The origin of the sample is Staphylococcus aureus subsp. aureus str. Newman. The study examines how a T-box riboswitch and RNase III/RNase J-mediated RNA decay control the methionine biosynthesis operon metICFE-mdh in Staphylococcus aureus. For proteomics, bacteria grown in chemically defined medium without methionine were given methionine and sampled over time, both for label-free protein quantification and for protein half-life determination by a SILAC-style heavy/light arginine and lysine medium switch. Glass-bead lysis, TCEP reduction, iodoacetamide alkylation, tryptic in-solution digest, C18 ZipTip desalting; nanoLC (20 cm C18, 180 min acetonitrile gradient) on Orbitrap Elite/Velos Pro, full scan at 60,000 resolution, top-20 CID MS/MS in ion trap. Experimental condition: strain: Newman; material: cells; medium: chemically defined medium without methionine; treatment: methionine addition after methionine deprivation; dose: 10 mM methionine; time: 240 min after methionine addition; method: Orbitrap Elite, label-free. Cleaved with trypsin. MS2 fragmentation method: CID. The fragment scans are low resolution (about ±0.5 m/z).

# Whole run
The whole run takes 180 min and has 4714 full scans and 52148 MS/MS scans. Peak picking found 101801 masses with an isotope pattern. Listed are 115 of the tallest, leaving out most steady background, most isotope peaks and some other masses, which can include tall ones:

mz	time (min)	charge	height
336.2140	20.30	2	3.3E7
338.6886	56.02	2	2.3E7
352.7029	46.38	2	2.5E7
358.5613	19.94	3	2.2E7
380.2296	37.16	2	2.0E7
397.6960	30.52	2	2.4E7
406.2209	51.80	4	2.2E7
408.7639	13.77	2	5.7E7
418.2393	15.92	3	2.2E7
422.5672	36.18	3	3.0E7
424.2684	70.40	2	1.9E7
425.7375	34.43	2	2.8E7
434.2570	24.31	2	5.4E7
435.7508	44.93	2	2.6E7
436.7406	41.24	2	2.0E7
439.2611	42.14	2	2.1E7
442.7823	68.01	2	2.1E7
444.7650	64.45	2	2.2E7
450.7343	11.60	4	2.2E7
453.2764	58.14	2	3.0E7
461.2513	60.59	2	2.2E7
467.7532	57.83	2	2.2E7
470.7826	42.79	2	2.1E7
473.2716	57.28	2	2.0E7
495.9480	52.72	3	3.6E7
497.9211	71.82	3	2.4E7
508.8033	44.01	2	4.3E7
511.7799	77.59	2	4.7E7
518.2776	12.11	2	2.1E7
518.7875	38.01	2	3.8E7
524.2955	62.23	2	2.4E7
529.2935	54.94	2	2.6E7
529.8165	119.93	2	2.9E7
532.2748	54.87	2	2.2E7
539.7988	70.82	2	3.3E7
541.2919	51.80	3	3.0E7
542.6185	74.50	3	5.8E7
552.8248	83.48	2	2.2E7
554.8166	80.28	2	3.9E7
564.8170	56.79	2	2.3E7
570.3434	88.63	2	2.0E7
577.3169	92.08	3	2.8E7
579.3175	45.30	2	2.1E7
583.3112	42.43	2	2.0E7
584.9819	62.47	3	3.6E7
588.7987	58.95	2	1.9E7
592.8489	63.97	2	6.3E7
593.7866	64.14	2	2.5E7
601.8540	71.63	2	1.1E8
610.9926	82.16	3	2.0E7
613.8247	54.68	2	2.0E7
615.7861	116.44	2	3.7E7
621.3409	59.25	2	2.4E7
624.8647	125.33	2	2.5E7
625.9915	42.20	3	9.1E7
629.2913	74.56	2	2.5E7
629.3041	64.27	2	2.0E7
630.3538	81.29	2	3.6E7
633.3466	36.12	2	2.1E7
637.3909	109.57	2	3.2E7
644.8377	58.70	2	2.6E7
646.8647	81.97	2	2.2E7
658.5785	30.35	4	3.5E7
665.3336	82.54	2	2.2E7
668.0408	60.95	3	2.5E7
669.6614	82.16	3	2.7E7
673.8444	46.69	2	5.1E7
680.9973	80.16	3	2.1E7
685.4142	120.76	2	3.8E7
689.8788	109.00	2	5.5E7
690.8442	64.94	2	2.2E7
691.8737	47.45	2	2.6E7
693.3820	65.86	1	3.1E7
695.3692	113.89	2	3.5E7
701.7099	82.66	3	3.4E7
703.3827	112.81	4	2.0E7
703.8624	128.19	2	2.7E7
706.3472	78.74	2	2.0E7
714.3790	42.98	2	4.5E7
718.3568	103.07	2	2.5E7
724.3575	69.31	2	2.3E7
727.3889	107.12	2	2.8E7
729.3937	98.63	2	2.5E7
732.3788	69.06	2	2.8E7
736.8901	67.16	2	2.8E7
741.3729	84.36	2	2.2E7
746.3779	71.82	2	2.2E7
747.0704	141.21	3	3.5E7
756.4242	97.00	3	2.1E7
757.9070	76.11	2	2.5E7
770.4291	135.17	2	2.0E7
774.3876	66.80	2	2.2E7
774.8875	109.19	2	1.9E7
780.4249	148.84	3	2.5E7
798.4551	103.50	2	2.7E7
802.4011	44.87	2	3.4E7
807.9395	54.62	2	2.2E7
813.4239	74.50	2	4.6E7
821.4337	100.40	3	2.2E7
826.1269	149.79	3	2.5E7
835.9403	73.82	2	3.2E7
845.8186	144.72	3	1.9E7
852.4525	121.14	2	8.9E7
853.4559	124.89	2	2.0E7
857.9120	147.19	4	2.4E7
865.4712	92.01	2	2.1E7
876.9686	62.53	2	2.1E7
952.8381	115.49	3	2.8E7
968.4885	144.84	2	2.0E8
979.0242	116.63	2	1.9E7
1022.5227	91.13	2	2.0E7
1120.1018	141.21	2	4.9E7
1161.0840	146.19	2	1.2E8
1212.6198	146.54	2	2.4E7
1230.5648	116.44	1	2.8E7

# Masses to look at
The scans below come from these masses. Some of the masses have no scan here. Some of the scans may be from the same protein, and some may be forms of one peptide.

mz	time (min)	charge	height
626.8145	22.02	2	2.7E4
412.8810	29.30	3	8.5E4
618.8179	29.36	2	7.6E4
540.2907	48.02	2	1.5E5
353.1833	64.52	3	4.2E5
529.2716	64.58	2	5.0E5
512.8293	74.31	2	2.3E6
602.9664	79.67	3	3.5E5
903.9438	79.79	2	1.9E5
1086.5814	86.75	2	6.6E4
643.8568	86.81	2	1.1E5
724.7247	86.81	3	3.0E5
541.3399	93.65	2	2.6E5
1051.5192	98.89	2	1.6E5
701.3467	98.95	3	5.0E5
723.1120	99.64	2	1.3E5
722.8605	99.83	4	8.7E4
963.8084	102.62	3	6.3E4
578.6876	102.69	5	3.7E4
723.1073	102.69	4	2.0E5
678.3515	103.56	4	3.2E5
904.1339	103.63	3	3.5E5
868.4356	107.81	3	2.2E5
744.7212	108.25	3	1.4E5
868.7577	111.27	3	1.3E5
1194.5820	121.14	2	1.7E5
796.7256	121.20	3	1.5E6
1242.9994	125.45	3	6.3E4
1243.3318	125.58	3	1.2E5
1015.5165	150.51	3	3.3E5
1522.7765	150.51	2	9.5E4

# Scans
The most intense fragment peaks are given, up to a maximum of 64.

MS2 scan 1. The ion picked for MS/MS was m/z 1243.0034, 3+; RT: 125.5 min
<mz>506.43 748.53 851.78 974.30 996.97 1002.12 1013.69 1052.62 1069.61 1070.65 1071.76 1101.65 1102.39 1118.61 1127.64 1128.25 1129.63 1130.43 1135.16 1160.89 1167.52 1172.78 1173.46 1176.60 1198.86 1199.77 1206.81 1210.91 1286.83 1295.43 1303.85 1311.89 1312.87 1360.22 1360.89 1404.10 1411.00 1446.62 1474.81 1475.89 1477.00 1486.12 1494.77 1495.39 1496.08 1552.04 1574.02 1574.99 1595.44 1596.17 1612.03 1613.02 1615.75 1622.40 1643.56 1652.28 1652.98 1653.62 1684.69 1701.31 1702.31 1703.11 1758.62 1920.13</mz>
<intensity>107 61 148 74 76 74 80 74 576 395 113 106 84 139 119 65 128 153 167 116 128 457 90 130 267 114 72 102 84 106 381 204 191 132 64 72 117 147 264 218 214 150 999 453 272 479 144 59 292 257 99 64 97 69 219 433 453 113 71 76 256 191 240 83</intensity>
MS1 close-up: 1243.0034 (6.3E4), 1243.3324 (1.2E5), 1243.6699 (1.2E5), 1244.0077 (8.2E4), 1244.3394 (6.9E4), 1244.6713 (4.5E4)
Matched peaks: y(26) 2+ at 1494.77, y(9) at 1069.61, y(31) 3+ at 1172.78, y(29) 2+ at 1652.28, y(9) iso1 at 1070.65, y(10) at 1198.86, y(12) at 1474.81, y(12) iso1 at 1475.89, y(11) at 1311.89, y(11) iso1 at 1312.87, y(14) 2+ at 851.78, y(13) at 1574.02, y(19) 2+ at 1129.63, y(10) iso1 at 1199.77, y(4) at 506.43, b(19) 2+ at 1013.69, y(26) 3+ at 996.97, y(9)-NH3 at 1052.62, y(13) iso1 at 1574.99
Peptide: VILVNSNPATIMTDKEIADKVYIEPLTHDFIAR, 0.90
Source protein: Carbamoyl phosphate synthase large chain (carB, A6QGA4)

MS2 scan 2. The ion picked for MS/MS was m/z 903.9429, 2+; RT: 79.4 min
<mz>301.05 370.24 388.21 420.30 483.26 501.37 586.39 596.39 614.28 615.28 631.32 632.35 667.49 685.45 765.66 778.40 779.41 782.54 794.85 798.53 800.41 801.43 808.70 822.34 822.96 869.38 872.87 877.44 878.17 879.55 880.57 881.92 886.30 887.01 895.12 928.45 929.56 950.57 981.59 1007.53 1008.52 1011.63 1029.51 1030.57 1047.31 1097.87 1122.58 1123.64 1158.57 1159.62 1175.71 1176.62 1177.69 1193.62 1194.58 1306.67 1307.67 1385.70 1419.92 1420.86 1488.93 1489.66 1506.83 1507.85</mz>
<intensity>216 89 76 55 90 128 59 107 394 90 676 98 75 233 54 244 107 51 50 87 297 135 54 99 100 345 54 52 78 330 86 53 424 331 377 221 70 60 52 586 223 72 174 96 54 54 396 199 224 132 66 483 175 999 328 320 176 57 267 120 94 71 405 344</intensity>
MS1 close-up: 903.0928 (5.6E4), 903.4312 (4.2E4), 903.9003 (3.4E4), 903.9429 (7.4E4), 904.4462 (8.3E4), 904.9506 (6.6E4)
Matched peaks: y(11) at 1193.62, y(5) at 631.32, y(9) at 1007.53, b(11) at 1176.62, y(14) at 1506.83, y(10) at 1122.58, b(5) at 614.28, prec-H2O 2+ at 895.12, y(14) iso1 at 1507.85, y(7) at 879.55, y(11) iso1 at 1194.58, y(12) at 1306.67, b(7) at 800.41, y(13) at 1419.92, y(6) at 778.40, b(6) at 685.45, b(11)-H2O at 1158.57, y(9) iso1 at 1008.52, b(9) at 928.45, b(2) at 301.05, y(10) iso1 at 1123.64, y(12) iso1 at 1307.67, b(11) iso1 at 1177.69, b(10) at 1029.51, b(7) iso1 at 801.43, b(11)-H2O iso1 at 1159.62, b(4) at 501.37, y(13) iso1 at 1420.86, y(6) iso1 at 779.41, b(5)-H2O at 596.39, y(5) iso1 at 632.35, b(10) iso1 at 1030.57, b(4)-H2O at 483.26, b(5) iso1 at 615.28, b(3)-H2O at 370.24, y(7) iso1 at 880.57, b(3) at 388.21, b(6)-H2O at 667.49, b(10)-H2O at 1011.63, b(9) iso1 at 929.56, y(11)-H2O at 1175.71, y(8) at 950.57, a(5) at 586.39, y(3) at 420.30, b(7)-H2O at 782.54
Peptide: YHSLIADGATFPNC[Carbamidomethyl]LK, 0.99
Source protein: Para-aminobenzoate synthase component II (pabA, A0A0H3K6Q7)

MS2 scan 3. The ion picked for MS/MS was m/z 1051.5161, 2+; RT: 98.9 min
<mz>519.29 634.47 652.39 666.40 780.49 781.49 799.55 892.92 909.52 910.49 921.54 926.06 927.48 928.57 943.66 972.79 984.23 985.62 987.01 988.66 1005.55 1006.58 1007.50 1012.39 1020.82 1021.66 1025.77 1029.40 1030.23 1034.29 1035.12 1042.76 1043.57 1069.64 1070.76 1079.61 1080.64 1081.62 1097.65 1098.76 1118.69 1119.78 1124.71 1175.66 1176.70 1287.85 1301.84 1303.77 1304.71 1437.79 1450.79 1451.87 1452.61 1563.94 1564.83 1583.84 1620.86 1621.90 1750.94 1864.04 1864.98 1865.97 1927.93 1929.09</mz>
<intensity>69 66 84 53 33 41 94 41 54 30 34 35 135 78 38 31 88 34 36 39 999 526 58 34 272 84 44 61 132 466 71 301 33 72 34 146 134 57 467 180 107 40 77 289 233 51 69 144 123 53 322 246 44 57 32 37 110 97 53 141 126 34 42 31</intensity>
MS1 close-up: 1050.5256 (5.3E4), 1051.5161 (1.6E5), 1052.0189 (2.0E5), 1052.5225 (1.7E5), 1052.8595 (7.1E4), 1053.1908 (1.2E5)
Matched peaks: y(8) at 1005.55, y(8) iso1 at 1006.58, b(10) at 1097.65, y(12) at 1450.79, prec-H2O 2+ at 1042.76, y(10) at 1175.66, y(12) iso1 at 1451.87, b(10) iso1 at 1098.76, b(10)-H2O at 1079.61, y(11) at 1303.77, y(16) at 1864.04, b(8) at 927.48, y(16) iso1 at 1864.98, y(14) at 1620.86, y(9) at 1118.69, y(14) iso1 at 1621.90, b(7) at 799.55, b(9) at 984.23, b(6) at 652.39, b(8) iso1 at 928.57, a(10) at 1069.64, y(4) at 519.29, b(6)-H2O at 634.47, y(13) at 1563.94, b(8)-H2O at 909.52, y(5) at 666.40, b(17) at 1927.93, b(7)-H2O at 781.49, y(9) iso1 at 1119.78, y(8)-NH3 at 988.66, b(14) at 1583.84, y(6) at 780.49, y(13) iso1 at 1564.83, b(17) iso1 at 1929.09
Peptide: HTNEGIFQGLPQNFNVMR, 0.99
Source protein: Para-aminobenzoate synthase component II (pabA, A0A0H3K6Q7)

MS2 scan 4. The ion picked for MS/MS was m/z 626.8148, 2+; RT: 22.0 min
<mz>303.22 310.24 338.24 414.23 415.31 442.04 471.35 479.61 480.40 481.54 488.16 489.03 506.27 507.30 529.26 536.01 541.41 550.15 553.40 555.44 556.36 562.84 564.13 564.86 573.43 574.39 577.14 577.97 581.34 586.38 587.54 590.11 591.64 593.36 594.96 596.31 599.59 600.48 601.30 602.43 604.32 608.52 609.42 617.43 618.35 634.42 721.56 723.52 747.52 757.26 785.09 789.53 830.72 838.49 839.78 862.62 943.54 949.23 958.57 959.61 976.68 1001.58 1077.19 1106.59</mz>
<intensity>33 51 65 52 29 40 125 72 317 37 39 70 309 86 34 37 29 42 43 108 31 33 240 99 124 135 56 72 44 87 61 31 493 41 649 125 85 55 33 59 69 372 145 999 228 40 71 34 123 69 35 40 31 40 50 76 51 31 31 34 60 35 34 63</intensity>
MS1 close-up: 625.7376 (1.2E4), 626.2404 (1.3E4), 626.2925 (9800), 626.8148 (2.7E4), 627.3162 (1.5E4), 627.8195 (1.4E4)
Matched peaks: b(4) at 506.27, y(6) at 747.52, b(4) iso1 at 507.30, y(7) at 862.62, b(9) at 1106.59, y(8) at 976.68, b(8) at 943.54, y(2) at 310.24, y(9) 2+ at 553.40, y(5) at 634.42, b(4)-H2O at 488.16, y(8)-NH3 at 959.61, y(8)-H2O at 958.57
Peptide: M[Oxidation]ENDIKPVYK, 0.99
Source protein: Carbamoyl phosphate synthase large chain (carB, A6QGA4)

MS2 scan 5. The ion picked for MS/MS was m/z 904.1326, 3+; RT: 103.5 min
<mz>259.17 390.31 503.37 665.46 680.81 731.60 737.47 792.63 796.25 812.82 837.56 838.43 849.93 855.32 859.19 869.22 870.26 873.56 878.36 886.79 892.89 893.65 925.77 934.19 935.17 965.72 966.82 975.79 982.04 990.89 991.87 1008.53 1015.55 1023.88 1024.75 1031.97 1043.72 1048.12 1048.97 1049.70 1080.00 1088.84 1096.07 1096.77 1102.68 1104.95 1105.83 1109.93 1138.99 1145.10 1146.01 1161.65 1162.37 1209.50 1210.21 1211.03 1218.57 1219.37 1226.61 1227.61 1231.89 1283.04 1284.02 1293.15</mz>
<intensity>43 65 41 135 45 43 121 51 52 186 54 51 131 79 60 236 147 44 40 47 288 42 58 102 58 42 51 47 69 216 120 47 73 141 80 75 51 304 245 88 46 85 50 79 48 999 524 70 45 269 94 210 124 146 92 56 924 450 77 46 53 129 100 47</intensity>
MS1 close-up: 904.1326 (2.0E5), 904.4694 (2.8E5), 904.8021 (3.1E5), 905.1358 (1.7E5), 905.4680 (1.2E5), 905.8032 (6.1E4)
Matched peaks: y(18) 2+ at 1104.95, y(20) 2+ at 1218.57, y(17) 2+ at 1048.12, y(14) 2+ at 869.22, y(16) 2+ at 990.89, y(20) 3+ at 812.82, b(17) 2+ at 1023.88, y(5) at 665.46, b(21) 2+ at 1283.04, y(15) 2+ at 934.19, b(3) at 390.31, y(7) at 837.56, y(9) at 1102.68, b(18) 2+ at 1080.00, b(14) 2+ at 873.56, b(2)-NH3 at 259.17, b(4) at 503.37
Peptide: FQNIIDIEHQLKEHQGDLEYLK, 0.99
Source protein: Carbamoyl phosphate synthase large chain (carB, A6QGA4)

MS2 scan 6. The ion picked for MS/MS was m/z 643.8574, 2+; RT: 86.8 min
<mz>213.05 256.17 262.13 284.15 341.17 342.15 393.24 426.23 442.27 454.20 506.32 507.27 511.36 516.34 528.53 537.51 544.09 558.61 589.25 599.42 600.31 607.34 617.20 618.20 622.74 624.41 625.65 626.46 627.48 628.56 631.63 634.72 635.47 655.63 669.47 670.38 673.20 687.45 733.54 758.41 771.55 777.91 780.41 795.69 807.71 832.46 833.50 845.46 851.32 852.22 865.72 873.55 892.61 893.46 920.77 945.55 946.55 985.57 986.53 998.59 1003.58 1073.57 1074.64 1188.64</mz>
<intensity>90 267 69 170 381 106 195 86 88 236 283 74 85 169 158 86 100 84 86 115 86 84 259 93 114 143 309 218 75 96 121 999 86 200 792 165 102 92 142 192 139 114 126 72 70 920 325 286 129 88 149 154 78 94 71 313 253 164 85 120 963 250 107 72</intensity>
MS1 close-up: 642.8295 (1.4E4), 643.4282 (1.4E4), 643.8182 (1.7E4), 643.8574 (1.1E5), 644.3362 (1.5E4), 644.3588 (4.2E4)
Matched peaks: prec-H2O 2+ at 634.72, y(9) at 1003.58, b(3) at 341.17, y(7) at 845.46, a(2) at 256.17, y(8) at 946.55, y(6) at 758.41, b(2) at 284.15, y(4) at 516.34, b(6)-H2O at 624.41, b(7) at 771.55, b(9) at 998.59, b(4) at 442.27, b(5)-H2O at 511.36
Peptide: [Carbamidomethyl]-ILGTSLENLNR, 0.85
Source protein: Carbamoyl phosphate synthase large chain (carB, A6QGA4)

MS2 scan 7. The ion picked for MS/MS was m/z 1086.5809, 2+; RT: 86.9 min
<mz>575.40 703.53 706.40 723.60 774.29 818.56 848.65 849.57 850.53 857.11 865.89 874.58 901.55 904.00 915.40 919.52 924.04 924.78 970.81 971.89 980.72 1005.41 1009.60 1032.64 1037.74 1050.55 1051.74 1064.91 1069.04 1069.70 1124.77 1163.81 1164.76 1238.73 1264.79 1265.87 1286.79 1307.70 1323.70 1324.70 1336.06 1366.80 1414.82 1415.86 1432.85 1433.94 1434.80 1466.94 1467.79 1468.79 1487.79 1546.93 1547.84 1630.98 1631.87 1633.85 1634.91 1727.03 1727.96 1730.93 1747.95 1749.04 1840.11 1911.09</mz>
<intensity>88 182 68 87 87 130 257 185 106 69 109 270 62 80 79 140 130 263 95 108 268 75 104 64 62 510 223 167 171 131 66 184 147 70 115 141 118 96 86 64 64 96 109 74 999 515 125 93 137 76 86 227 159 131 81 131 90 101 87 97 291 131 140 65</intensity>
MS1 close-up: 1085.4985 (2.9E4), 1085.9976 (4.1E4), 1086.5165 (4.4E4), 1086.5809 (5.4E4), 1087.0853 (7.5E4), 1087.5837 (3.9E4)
Matched peaks: y(13) at 1432.85, y(13) iso1 at 1433.94, y(9) at 1050.55, y(16) at 1747.95, y(16) 2+ at 874.58, y(18) 2+ at 980.72, y(14) at 1546.93, y(9) iso1 at 1051.74, y(10) at 1163.81, y(6) at 703.53, y(14) iso1 at 1547.84, y(10) iso1 at 1164.76, y(8) at 919.52, b(17) at 1840.11, y(16) iso1 at 1749.04, y(15) at 1633.85, y(17) 2+ at 924.04, y(7) at 818.56, y(11) at 1264.79, y(13)-H2O at 1414.82, b(10) at 1009.60, b(16) at 1727.03, y(16)-NH3 at 1730.93, y(15) iso1 at 1634.91, y(5) at 575.40, b(16) iso1 at 1727.96, b(7)-NH3 at 723.60, y(14) 2+ at 774.29, b(18) at 1911.09, y(9)-H2O at 1032.64, y(8)-H2O at 901.55
Peptide: VILVNSNPATIMTDKEIADK, 0.99
Source protein: Carbamoyl phosphate synthase large chain (carB, A6QGA4)

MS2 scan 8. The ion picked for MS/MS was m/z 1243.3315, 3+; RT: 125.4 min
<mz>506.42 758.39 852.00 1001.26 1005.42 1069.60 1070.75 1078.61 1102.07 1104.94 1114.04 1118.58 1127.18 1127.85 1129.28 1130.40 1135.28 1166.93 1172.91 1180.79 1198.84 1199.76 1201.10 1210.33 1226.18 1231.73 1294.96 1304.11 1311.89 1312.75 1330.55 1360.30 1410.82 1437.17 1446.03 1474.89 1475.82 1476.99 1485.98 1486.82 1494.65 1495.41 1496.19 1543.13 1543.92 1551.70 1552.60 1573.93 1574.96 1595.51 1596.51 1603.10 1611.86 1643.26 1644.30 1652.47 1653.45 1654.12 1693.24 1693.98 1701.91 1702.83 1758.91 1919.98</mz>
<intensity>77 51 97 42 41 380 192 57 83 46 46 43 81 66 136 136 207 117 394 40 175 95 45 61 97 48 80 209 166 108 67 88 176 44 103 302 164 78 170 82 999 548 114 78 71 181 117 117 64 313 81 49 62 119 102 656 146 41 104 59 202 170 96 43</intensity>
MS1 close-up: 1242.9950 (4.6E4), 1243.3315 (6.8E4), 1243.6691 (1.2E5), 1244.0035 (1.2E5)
Matched peaks: none made
Peptide: none found

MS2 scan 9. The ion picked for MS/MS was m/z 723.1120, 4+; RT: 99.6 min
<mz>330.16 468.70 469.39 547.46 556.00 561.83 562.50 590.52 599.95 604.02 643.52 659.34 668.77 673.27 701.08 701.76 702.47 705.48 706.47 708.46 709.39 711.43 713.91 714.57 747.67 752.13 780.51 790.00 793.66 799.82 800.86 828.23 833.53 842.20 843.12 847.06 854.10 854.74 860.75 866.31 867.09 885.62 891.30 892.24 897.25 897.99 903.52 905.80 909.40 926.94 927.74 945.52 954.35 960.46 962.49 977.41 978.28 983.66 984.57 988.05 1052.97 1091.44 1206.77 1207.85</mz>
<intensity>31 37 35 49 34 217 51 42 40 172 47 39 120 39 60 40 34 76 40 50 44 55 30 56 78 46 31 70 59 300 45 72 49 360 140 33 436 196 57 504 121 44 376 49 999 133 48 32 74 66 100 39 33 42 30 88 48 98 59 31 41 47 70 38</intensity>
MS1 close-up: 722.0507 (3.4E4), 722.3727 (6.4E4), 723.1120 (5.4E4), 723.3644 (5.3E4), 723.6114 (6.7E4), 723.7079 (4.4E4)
Matched peaks: y(23) 3+ at 897.25, y(22) 3+ at 854.10, y(14) 2+ at 842.20, y(21) 3+ at 799.82, y(14) 3+ at 561.83, b(11) 2+ at 604.02, y(17) 2+ at 983.66, b(18) 2+ at 977.41, b(11) at 1206.77, y(16) 2+ at 926.94, y(5) at 708.46, b(11) iso1 at 1207.85, b(3) at 330.16
Peptide: SLEYGVHHLGLPNGESFDLDYIKER picked at isotope +1, 0.95; else SLEYGVHHLGLPN[Deamidated]GESFDLDYIKER, 0.05
Source protein: Carbamoyl phosphate synthase large chain (carB, A6QGA4)

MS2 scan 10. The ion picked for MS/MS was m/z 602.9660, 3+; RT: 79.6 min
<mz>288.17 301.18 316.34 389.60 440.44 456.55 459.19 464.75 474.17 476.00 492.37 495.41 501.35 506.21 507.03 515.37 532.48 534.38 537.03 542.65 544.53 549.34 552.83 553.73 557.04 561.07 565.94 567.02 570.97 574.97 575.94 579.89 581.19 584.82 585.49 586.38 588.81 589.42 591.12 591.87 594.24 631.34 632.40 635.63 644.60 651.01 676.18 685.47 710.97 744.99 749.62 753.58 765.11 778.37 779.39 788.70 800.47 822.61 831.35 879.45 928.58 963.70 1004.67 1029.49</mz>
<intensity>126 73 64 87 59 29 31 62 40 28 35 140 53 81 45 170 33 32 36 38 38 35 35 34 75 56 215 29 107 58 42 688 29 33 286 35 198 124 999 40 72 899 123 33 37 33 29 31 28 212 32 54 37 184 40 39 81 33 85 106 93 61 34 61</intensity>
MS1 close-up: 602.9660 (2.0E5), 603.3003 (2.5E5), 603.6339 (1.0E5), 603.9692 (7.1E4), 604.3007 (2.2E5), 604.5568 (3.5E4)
Same neutral mass as scan 2, in a different charge state and at about the same time. Shared peaks include that scan's b(2), b(4), b(7), b(9), b(10), y(5), y(6) and y(7).
Matched peaks: y(5) at 631.34, b(11)-H2O 2+ at 579.89, y(14)-H2O 2+ at 744.99, y(6) at 778.37, b(10) 2+ at 515.37, y(9)-H2O 2+ at 495.41, y(5) iso1 at 632.40, y(7) at 879.45, b(9) at 928.58, b(15) 2+ at 831.35, b(10)-H2O 2+ at 506.21, b(7) at 800.47, b(2) at 301.18, b(9) 2+ at 464.75, b(10) at 1029.49, b(4) at 501.35, y(6) iso1 at 779.39, y(4) at 534.38
Peptide: YHSLIADGATFPNC[Carbamidomethyl]LK, 0.99
Source protein: Para-aminobenzoate synthase component II (pabA, A0A0H3K6Q7)

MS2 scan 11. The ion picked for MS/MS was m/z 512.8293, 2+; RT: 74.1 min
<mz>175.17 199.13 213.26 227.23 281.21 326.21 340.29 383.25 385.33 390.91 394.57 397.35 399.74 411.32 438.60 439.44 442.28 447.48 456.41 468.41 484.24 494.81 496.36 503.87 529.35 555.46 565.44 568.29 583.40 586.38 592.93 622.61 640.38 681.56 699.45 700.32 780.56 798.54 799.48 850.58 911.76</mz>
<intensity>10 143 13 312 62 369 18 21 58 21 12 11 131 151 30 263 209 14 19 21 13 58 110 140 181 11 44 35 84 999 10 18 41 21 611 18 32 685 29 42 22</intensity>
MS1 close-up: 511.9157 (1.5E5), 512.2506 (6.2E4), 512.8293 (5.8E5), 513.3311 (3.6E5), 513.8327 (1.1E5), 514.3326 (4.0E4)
Matched peaks: y(6) at 586.38, y(8) at 798.54, y(7) at 699.45, b(3) at 326.21, b(2) at 227.23, b(4) at 439.44, y(4) at 442.28, y(5) at 529.35, a(4) at 411.32, a(2) at 199.13, prec-H2O 2+ at 503.87, y(8) 2+ at 399.74, b(5) at 496.36, b(6) at 583.40, y(3) at 385.33, b(6)-H2O at 565.44, b(9) at 850.58, b(7) at 640.38, y(6)-H2O at 568.29, y(8)-H2O at 780.56, y(8) iso1 at 799.48, y(7)-H2O at 681.56, a(5) at 468.41, y(8)-H2O 2+ at 390.91, y(7) iso1 at 700.32, y(1) at 175.17
Peptide: ILVLGSGPIR, 0.99
Source protein: Carbamoyl phosphate synthase large chain (carB, A6QGA4)

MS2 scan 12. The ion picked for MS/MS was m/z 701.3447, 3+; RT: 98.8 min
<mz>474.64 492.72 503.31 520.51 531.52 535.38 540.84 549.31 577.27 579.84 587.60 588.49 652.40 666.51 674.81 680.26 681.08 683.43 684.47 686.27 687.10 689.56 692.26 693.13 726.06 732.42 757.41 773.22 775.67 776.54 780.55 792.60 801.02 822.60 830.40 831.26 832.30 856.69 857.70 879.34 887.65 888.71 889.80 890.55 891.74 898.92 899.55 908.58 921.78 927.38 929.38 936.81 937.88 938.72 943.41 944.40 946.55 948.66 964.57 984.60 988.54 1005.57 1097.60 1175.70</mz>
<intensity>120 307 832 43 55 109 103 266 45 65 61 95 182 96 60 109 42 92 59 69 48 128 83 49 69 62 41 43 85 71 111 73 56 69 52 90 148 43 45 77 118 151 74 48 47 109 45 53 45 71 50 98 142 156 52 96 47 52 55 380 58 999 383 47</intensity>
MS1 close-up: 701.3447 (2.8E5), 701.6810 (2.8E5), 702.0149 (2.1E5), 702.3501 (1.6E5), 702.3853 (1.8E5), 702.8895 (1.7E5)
Same neutral mass as scan 3, in a different charge state and at about the same time. Shared peaks include that scan's b(9), b(10), y(5), y(6), y(8) and y(10).
Matched peaks: y(8) at 1005.57, y(8) 2+ at 503.31, b(10) at 1097.60, b(9) at 984.60, b(9) 2+ at 492.72, b(10) 2+ at 549.31, b(6) or y(11) 2+ at 652.40, y(6) at 780.55, b(16) 2+ at 898.92, y(5) at 666.51, y(10) 2+ at 588.49, b(14) 2+ at 792.60, y(12) 2+ at 726.06, y(8)-NH3 at 988.54, b(17) 2+ at 964.57, y(7) at 908.58, y(10) at 1175.70
Peptide: HTNEGIFQGLPQNFNVMR, 0.99
Source protein: Para-aminobenzoate synthase component II (pabA, A0A0H3K6Q7)

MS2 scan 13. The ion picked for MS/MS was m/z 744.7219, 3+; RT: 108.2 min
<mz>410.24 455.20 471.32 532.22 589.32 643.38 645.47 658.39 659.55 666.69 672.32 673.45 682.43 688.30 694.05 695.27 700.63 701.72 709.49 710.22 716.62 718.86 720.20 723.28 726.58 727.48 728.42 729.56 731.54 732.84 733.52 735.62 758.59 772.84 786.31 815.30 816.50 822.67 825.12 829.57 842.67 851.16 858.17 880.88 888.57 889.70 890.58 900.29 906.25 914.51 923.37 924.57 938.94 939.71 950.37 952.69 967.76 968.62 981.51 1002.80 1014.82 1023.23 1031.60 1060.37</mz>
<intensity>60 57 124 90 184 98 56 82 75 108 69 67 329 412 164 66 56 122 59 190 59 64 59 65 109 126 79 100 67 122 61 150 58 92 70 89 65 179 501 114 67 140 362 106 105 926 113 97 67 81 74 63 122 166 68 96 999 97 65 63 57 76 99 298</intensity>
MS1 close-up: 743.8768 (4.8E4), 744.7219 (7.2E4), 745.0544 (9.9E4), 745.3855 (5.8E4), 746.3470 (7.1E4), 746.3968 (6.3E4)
Matched peaks: y(17) 2+ at 967.76, y(15) 2+ at 889.70, y(14) 2+ at 825.12, y(18) 3+ at 688.30, y(19) 2+ at 1060.37, y(12) 2+ at 694.05, y(6)-NH3 at 727.48, y(16) 2+ at 938.94, y(18) 2+ at 1031.60, y(8) at 952.69, y(7) at 815.30, b(7) at 731.54, b(13) 2+ at 709.49, b(5) at 455.20
Peptide: IGQGVEFDYATVHAVWAIQK, 0.99
Source protein: Carbamoyl phosphate synthase large chain (carB, A6QGA4)

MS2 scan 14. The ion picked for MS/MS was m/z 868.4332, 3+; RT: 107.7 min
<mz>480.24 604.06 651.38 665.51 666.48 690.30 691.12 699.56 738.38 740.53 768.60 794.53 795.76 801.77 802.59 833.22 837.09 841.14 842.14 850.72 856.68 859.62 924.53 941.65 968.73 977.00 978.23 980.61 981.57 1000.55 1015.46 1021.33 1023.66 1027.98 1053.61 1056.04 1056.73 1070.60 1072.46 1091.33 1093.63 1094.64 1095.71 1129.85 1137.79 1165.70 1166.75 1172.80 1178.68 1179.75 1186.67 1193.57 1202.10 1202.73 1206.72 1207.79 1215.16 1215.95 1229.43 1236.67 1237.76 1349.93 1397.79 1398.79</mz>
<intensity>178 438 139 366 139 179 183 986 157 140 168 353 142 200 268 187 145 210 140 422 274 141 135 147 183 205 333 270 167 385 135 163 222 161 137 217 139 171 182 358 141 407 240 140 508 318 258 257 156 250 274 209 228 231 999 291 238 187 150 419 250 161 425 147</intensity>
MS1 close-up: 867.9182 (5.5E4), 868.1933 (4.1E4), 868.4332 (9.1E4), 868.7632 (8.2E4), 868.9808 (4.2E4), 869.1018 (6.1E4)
Matched peaks: b(11) at 1206.72, y(12) 2+ at 699.56, y(20) 2+ at 1137.79, b(11) 2+ at 604.06, y(12) at 1397.79, y(8) at 1000.55, b(20) 2+ at 1091.33, y(17) 2+ at 978.23, b(11) iso1 at 1207.79, y(10) at 1186.67, b(15) 2+ at 802.59, b(21) 2+ at 1172.80, y(21) 2+ at 1202.10, y(19) 2+ at 1056.04, y(15) 2+ at 841.14, b(18) 2+ at 977.00, y(18) 2+ at 1027.98, b(22) 2+ at 1229.43, y(12) iso1 at 1398.79, b(16)-H2O 2+ at 837.09, b(10) at 1093.63, y(5) at 651.38
Peptide: SLEYGVHHLGLPNGESFDLDYIK, 0.99
Source protein: Carbamoyl phosphate synthase large chain (carB, A6QGA4)

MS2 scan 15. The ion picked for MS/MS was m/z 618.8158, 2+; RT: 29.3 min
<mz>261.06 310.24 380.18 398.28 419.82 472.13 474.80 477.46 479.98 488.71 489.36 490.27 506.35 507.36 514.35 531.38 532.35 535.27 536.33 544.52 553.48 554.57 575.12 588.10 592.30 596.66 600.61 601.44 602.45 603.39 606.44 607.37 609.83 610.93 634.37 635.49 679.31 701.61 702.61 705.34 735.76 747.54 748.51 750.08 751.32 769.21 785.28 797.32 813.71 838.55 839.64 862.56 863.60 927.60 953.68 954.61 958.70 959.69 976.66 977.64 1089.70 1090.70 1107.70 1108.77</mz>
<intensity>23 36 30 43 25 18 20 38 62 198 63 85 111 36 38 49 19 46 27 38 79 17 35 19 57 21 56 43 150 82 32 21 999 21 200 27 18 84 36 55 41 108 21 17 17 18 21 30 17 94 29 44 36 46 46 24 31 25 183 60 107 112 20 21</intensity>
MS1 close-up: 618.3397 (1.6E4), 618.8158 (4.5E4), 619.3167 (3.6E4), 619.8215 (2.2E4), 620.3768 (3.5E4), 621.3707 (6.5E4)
Against scan 4, the neutral mass is about 16.00 Da lighter. Shared peaks include that scan's y(2), y(5), y(6), y(7), y(8) and y(9) 2+. Shifted by that mass: scan 4's b(4) to 490.27, b(8) to 927.60, b(9) to 1090.70.
Matched peaks: prec-H2O 2+ at 609.83, y(5) at 634.37, y(8) 2+ at 488.71, y(8) at 976.66, b(9) at 1090.70, y(4) at 506.35, y(6) at 747.54, b(4) at 490.27, b(5) at 603.39, y(9) 2+ at 553.48, y(8) iso1 at 977.64, b(8) at 927.60, y(7) at 862.56, y(2) at 310.24, y(4) iso1 at 507.36, y(8)-H2O at 958.70, y(5) iso1 at 635.49, b(2) at 261.06, y(6) iso1 at 748.51
Peptide: MENDIKPVYK, 0.99
Source protein: Carbamoyl phosphate synthase large chain (carB, A6QGA4)

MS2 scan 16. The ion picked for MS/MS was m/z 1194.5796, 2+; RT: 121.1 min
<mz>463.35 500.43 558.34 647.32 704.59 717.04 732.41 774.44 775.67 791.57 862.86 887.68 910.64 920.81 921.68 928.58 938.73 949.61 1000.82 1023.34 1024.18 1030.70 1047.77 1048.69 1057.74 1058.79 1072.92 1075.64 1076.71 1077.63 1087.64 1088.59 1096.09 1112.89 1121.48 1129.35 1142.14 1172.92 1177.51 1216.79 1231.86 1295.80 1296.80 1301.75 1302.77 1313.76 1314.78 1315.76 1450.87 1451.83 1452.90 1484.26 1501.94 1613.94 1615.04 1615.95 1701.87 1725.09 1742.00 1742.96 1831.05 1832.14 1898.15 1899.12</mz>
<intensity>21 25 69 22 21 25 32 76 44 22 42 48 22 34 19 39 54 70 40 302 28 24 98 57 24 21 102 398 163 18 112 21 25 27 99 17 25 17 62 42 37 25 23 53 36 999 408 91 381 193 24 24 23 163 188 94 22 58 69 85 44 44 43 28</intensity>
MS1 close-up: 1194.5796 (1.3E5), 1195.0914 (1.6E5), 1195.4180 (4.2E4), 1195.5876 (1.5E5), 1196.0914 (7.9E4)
Matched peaks: y(11) at 1313.76, y(11) iso1 at 1314.78, b(9) at 1075.64, y(12) at 1450.87, y(17) 2+ at 1023.34, y(12) iso1 at 1451.83, b(14) at 1615.04, y(13) at 1613.94, b(9) iso1 at 1076.71, y(9) at 1087.64, y(18) 2+ at 1072.92, y(19) 2+ at 1121.48, a(9) at 1047.77, b(14) iso1 at 1615.95, y(14) iso1 at 1742.96, y(6) at 774.44, y(16) 2+ at 949.61, y(14) at 1742.00, y(4) at 558.34, b(8) at 938.73, b(11) at 1301.75, y(7) at 887.68, b(16) at 1831.05, b(16) iso1 at 1832.14, y(16) at 1898.15, y(10) at 1216.79, b(11) iso1 at 1302.77, y(16) iso1 at 1899.12, y(11)-H2O at 1295.80, b(9)-H2O at 1057.74, b(13) at 1501.94, b(15) at 1701.87, a(8) at 910.64, b(6) at 647.32, a(4) at 463.35, y(9) iso1 at 1088.59
Peptide: FPVFGVQYHPESILSEYGYR, 0.90
Source protein: Para-aminobenzoate synthase component II (pabA, A0A0H3K6Q7)

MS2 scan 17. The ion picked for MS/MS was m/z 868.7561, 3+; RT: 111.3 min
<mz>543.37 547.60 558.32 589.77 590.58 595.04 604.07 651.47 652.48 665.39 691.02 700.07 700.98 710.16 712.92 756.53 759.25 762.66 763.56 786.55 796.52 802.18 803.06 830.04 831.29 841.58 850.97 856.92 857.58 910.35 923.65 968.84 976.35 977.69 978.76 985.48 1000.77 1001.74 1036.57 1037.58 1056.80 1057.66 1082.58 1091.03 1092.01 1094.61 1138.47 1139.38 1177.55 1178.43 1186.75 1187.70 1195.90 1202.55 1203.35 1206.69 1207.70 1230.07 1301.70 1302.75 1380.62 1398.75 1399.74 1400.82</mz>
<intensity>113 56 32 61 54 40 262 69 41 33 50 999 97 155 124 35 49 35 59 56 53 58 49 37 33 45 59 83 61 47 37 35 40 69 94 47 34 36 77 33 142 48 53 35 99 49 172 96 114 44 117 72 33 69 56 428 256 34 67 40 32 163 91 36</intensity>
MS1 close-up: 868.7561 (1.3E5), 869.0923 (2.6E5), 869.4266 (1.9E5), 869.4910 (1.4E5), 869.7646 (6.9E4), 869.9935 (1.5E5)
Against scan 14, this peptide measures about 0.97 Da heavier. Recurring here: that scan's b(11), b(11) 2+, y(10) and y(15) 2+.
Matched peaks: y(12) 2+ at 700.07, b(11) at 1206.69, b(11) 2+ at 604.07, b(11) iso1 at 1207.70, y(20) 2+ at 1138.47, y(12) at 1398.75, b(13) 2+ at 710.16, y(19) 2+ at 1056.80, y(10) at 1186.75, y(17) 2+ at 978.76, y(12) iso1 at 1399.74, b(9) at 1036.57, y(10) iso1 at 1187.70, b(18) 2+ at 977.69, y(11) at 1301.70, b(7) at 786.55, y(15) 2+ at 841.58, y(11) iso1 at 1302.75, b(8) at 923.65, y(13) 2+ at 756.53, b(9) iso1 at 1037.58
Peptide: SLEYGVHHLGLPN[Deamidated]GESFDLDYIK, 0.95
Source protein: Carbamoyl phosphate synthase large chain (carB, A6QGA4)

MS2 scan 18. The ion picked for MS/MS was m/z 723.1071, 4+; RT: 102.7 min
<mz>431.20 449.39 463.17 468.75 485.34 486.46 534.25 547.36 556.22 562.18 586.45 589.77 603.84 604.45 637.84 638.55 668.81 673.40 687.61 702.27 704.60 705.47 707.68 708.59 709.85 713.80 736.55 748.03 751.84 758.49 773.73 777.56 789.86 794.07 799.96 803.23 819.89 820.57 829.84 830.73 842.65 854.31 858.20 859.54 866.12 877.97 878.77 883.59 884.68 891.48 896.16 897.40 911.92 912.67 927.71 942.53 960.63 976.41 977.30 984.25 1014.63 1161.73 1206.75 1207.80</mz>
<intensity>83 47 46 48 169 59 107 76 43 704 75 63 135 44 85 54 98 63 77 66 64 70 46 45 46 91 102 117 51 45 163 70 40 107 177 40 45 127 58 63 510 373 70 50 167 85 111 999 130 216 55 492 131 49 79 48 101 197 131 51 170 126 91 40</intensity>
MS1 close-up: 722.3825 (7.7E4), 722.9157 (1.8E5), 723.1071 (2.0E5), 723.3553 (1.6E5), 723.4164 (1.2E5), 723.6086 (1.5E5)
Relative to scan 17, this peptide measures about 285.15 Da heavier. Shared peaks include scan 17's b(11), b(11) 2+ and b(13) 2+. Moved by the same mass, divided by the ion's charge: that scan's y(12) 2+ to 842.65 (y(14) 2+ here), y(15) 2+ to 984.25 (y(17) 2+ here).
Matched peaks: y(14) 3+ at 562.18, y(14) 2+ at 842.65, y(23) 3+ at 897.40, y(22) 3+ at 854.31, y(21) 3+ at 799.96, b(11) 2+ at 603.84, y(20)-H2O 2+ at 1161.73, y(19) 3+ at 748.03, y(13) 2+ or b(15)-H2O 2+ at 794.07, y(12) 2+ at 736.55, b(11) at 1206.75, y(16) 2+ at 927.71, b(10) 2+ at 547.36, y(17) 2+ at 984.25, b(13) 2+ at 709.85, b(11) iso1 at 1207.80
Peptide: SLEYGVHHLGLPN[Deamidated]GESFDLDYIKER, 0.95
Source protein: Carbamoyl phosphate synthase large chain (carB, A6QGA4)

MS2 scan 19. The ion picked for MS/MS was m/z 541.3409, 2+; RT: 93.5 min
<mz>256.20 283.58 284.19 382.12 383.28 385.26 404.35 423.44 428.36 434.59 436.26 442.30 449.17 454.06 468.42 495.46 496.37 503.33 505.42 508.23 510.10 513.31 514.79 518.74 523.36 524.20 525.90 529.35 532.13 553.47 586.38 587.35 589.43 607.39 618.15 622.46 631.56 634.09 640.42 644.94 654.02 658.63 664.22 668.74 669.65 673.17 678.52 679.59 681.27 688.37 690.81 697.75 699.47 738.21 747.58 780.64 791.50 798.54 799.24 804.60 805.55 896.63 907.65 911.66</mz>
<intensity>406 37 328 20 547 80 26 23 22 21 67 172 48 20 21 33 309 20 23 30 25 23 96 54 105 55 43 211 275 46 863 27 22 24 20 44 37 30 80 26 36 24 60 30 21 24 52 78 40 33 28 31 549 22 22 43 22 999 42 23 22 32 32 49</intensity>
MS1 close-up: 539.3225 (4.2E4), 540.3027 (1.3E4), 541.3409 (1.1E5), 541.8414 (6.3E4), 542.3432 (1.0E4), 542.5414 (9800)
Compared with scan 11, the neutral mass is about 57.02 Da heavier. The peaks in common include that scan's y(3), y(4), y(5), y(6), y(7) and y(8). Moved by the same mass: scan 11's b(2) to 284.19, b(3) to 383.28, b(4) to 496.37, b(5) to 553.47, b(6) to 640.42.
Matched peaks: y(8) at 798.54, y(6) at 586.38, y(7) at 699.47, b(3) at 383.28, a(2) at 256.20, b(2) at 284.19, b(4) at 496.37, prec-H2O 2+ at 532.13, y(5) at 529.35, y(4) at 442.30, y(3) at 385.26, b(6) at 640.42, y(9) at 911.66, b(5) at 553.47, b(6)-H2O at 622.46, b(9) at 907.65, y(6) iso1 at 587.35, a(4) at 468.42
Peptide: [Carbamidomethyl]-ILVLGSGPIR, 0.85
Source protein: Carbamoyl phosphate synthase large chain (carB, A6QGA4)

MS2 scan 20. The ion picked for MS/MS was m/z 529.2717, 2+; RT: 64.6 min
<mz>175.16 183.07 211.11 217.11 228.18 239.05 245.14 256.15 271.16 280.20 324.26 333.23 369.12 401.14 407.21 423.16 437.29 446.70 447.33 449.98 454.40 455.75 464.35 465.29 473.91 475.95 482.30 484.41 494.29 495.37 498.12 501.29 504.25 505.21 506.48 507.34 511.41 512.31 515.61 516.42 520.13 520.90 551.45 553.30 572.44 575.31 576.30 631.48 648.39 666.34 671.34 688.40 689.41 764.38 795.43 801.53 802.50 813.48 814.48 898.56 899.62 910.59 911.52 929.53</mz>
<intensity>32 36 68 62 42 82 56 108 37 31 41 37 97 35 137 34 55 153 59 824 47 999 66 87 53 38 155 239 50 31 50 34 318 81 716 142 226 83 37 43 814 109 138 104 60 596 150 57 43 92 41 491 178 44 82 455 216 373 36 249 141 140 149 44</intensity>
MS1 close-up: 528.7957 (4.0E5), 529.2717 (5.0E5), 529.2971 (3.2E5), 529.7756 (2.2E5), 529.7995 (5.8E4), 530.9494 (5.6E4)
Matched peaks: y(7) 2+ at 455.75, prec-H2O 2+ at 520.13, y(6) at 813.48, b(7) at 911.52, b(4) at 507.34, y(7) at 910.59, y(4) at 551.45, y(5) at 666.34, y(6)-H2O at 795.43, b(2) at 245.14, b(6)-H2O at 764.38, y(5)-H2O at 648.39, y(6) iso1 at 814.48
Peptide: FPFDKFEK, 0.99
Source protein: Carbamoyl phosphate synthase large chain (carB, A6QGA4)

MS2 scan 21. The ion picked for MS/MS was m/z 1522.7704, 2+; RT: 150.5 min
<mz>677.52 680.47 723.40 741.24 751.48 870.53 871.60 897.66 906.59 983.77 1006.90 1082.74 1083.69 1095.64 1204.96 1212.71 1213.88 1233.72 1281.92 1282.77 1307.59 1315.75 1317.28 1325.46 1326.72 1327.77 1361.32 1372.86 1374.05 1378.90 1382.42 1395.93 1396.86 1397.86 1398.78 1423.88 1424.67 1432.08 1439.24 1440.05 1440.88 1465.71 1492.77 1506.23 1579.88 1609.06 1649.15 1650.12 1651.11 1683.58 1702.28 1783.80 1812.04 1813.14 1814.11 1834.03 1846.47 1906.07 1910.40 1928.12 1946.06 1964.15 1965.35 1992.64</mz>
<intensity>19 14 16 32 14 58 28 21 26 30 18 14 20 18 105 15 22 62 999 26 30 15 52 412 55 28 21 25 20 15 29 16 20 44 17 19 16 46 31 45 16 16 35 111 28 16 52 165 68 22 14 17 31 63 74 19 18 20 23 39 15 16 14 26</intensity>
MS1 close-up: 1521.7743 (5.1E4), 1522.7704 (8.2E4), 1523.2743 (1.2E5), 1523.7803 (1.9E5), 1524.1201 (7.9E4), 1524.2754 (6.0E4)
Matched peaks: b(13) at 1233.72, y(6) at 870.53, y(13) at 1649.15, y(14) at 1812.04, y(7) at 983.77, y(10)-H2O at 1307.59, y(6) iso1 at 871.60, b(10) at 906.59, b(14) at 1396.86, b(18) at 1834.03
Peptide: AIVISPGPGNPDDYPILNEVLEQFYQR, 0.90
Source protein: Para-aminobenzoate synthase component II (pabA, A0A0H3K6Q7)

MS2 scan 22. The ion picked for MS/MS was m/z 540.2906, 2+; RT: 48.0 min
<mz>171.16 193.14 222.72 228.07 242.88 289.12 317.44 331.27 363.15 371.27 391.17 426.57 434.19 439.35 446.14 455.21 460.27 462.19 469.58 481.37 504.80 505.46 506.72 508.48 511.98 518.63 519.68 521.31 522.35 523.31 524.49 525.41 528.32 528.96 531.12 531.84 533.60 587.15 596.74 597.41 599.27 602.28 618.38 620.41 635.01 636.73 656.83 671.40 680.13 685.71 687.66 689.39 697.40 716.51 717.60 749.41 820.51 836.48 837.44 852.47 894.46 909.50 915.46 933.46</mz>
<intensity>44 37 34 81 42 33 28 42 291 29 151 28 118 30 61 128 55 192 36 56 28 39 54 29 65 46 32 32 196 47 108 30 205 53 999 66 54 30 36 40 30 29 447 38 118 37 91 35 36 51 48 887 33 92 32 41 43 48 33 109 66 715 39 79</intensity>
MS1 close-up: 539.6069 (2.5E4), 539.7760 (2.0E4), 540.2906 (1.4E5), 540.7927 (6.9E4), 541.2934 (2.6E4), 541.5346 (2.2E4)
Matched peaks: y(7) at 689.39, y(9) at 909.50, y(6) at 618.38, a(4) at 363.15, b(5) at 462.19, b(4) at 391.17, y(9) 2+ at 455.21, a(5) at 434.19, y(8) at 852.47, b(3) at 228.07, b(10) at 933.46, y(4) at 460.27, b(2) at 171.16, b(9) at 820.51, y(3) at 331.27, b(8) at 749.41, b(10)-H2O at 915.46, b(7) at 620.41, y(7)-H2O at 671.40, a(6) at 521.31, b(7)-H2O at 602.28
Peptide: GLGYASAEALK, 0.99
Source protein: Oxidoreductase (NWMN_2478, A0A0H3KAP0)

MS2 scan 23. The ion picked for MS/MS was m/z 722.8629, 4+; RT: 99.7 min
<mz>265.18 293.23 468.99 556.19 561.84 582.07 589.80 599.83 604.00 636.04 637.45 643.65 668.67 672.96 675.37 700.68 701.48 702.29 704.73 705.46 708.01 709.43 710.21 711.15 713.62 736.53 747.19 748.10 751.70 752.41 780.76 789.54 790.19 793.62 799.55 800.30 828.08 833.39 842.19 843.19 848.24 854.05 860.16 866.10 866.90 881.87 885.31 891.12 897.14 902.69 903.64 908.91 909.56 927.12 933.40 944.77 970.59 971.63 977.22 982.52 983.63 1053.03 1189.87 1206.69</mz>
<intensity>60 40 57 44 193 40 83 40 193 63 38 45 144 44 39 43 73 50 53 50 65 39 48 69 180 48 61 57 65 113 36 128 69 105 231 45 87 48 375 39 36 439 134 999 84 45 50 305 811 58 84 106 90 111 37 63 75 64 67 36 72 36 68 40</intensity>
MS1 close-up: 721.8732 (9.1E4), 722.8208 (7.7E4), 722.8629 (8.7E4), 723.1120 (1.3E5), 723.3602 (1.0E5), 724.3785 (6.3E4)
Relative to scan 18, the neutral mass is about 0.98 Da lighter. Shared peaks include that scan's b(11) 2+, b(13) 2+, y(12) 2+, y(14) 2+, y(14) 3+, y(21) 3+, y(22) 3+ and y(23) 3+.
Matched peaks: y(23) 3+ at 897.14, y(22) 3+ at 854.05, y(14) 2+ at 842.19, y(21) 3+ at 799.55, y(14) 3+ at 561.84, b(11) 2+ at 604.00, y(16) 2+ at 927.12, y(13) 2+ or b(15)-H2O 2+ at 793.62, y(17) 2+ at 983.63, y(12) 2+ at 736.53, b(11) at 1206.69, b(13) 2+ at 709.43
Peptide: SLEYGVHHLGLPNGESFDLDYIKER, 0.99
Source protein: Carbamoyl phosphate synthase large chain (carB, A6QGA4)

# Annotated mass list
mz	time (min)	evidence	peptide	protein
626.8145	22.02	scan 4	M[Oxidation]ENDIKPVYK	carB
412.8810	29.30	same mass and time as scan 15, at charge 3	MENDIKPVYK	carB
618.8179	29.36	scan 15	MENDIKPVYK	carB
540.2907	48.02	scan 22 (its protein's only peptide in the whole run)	GLGYASAEALK	Oxidoreductase (A0A0H3KAP0) (rests on one peptide)
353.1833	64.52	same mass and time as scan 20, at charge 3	FPFDKFEK	carB
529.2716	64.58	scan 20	FPFDKFEK	carB
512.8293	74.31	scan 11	ILVLGSGPIR	carB
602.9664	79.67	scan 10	YHSLIADGATFPNC[Carbamidomethyl]LK	pabA
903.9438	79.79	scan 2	YHSLIADGATFPNC[Carbamidomethyl]LK	pabA
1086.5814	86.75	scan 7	VILVNSNPATIMTDKEIADK	carB
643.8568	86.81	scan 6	[Carbamidomethyl]-ILGTSLENLNR	carB
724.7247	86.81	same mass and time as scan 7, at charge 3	VILVNSNPATIMTDKEIADK	carB
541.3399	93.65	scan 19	[Carbamidomethyl]-ILVLGSGPIR	carB
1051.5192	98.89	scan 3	HTNEGIFQGLPQNFNVMR	pabA
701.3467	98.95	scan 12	HTNEGIFQGLPQNFNVMR	pabA
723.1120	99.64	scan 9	SLEYGVHHLGLPNGESFDLDYIKER picked at isotope +1	carB
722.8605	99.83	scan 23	SLEYGVHHLGLPNGESFDLDYIKER	carB
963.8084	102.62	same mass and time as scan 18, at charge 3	SLEYGVHHLGLPN[Deamidated]GESFDLDYIKER	carB
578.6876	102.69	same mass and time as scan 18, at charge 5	SLEYGVHHLGLPN[Deamidated]GESFDLDYIKER	carB
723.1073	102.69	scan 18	SLEYGVHHLGLPN[Deamidated]GESFDLDYIKER	carB
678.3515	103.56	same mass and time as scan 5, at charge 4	FQNIIDIEHQLKEHQGDLEYLK	carB
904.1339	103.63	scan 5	FQNIIDIEHQLKEHQGDLEYLK	carB
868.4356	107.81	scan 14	SLEYGVHHLGLPNGESFDLDYIK	carB
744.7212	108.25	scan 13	IGQGVEFDYATVHAVWAIQK	carB
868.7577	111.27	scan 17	SLEYGVHHLGLPN[Deamidated]GESFDLDYIK	carB
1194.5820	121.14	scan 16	FPVFGVQYHPESILSEYGYR	pabA
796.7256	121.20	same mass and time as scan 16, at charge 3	FPVFGVQYHPESILSEYGYR	pabA
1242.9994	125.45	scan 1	VILVNSNPATIMTDKEIADKVYIEPLTHDFIAR	carB
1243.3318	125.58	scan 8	not assigned	-
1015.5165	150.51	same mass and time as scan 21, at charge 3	AIVISPGPGNPDDYPILNEVLEQFYQR	pabA
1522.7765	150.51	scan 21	AIVISPGPGNPDDYPILNEVLEQFYQR	pabA

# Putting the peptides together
- Scans 1, 4, 5, 6, 7, 9, 11, 13, 14, 15, 17, 18, 19, 20 and 23: 10 peptides of Carbamoyl phosphate synthase large chain (carB, A6QGA4). These scans cover residues 44-76, 360-367, 399-423, 462-483, 511-520, 554-583 and 653-663 of its 1057 residues.
- Scans 2, 3, 10, 12, 16 and 21: 4 peptides of Para-aminobenzoate synthase component II (pabA, A0A0H3K6Q7). These scans cover residues 47-73, 110-143 and 161-180 of its 197 residues.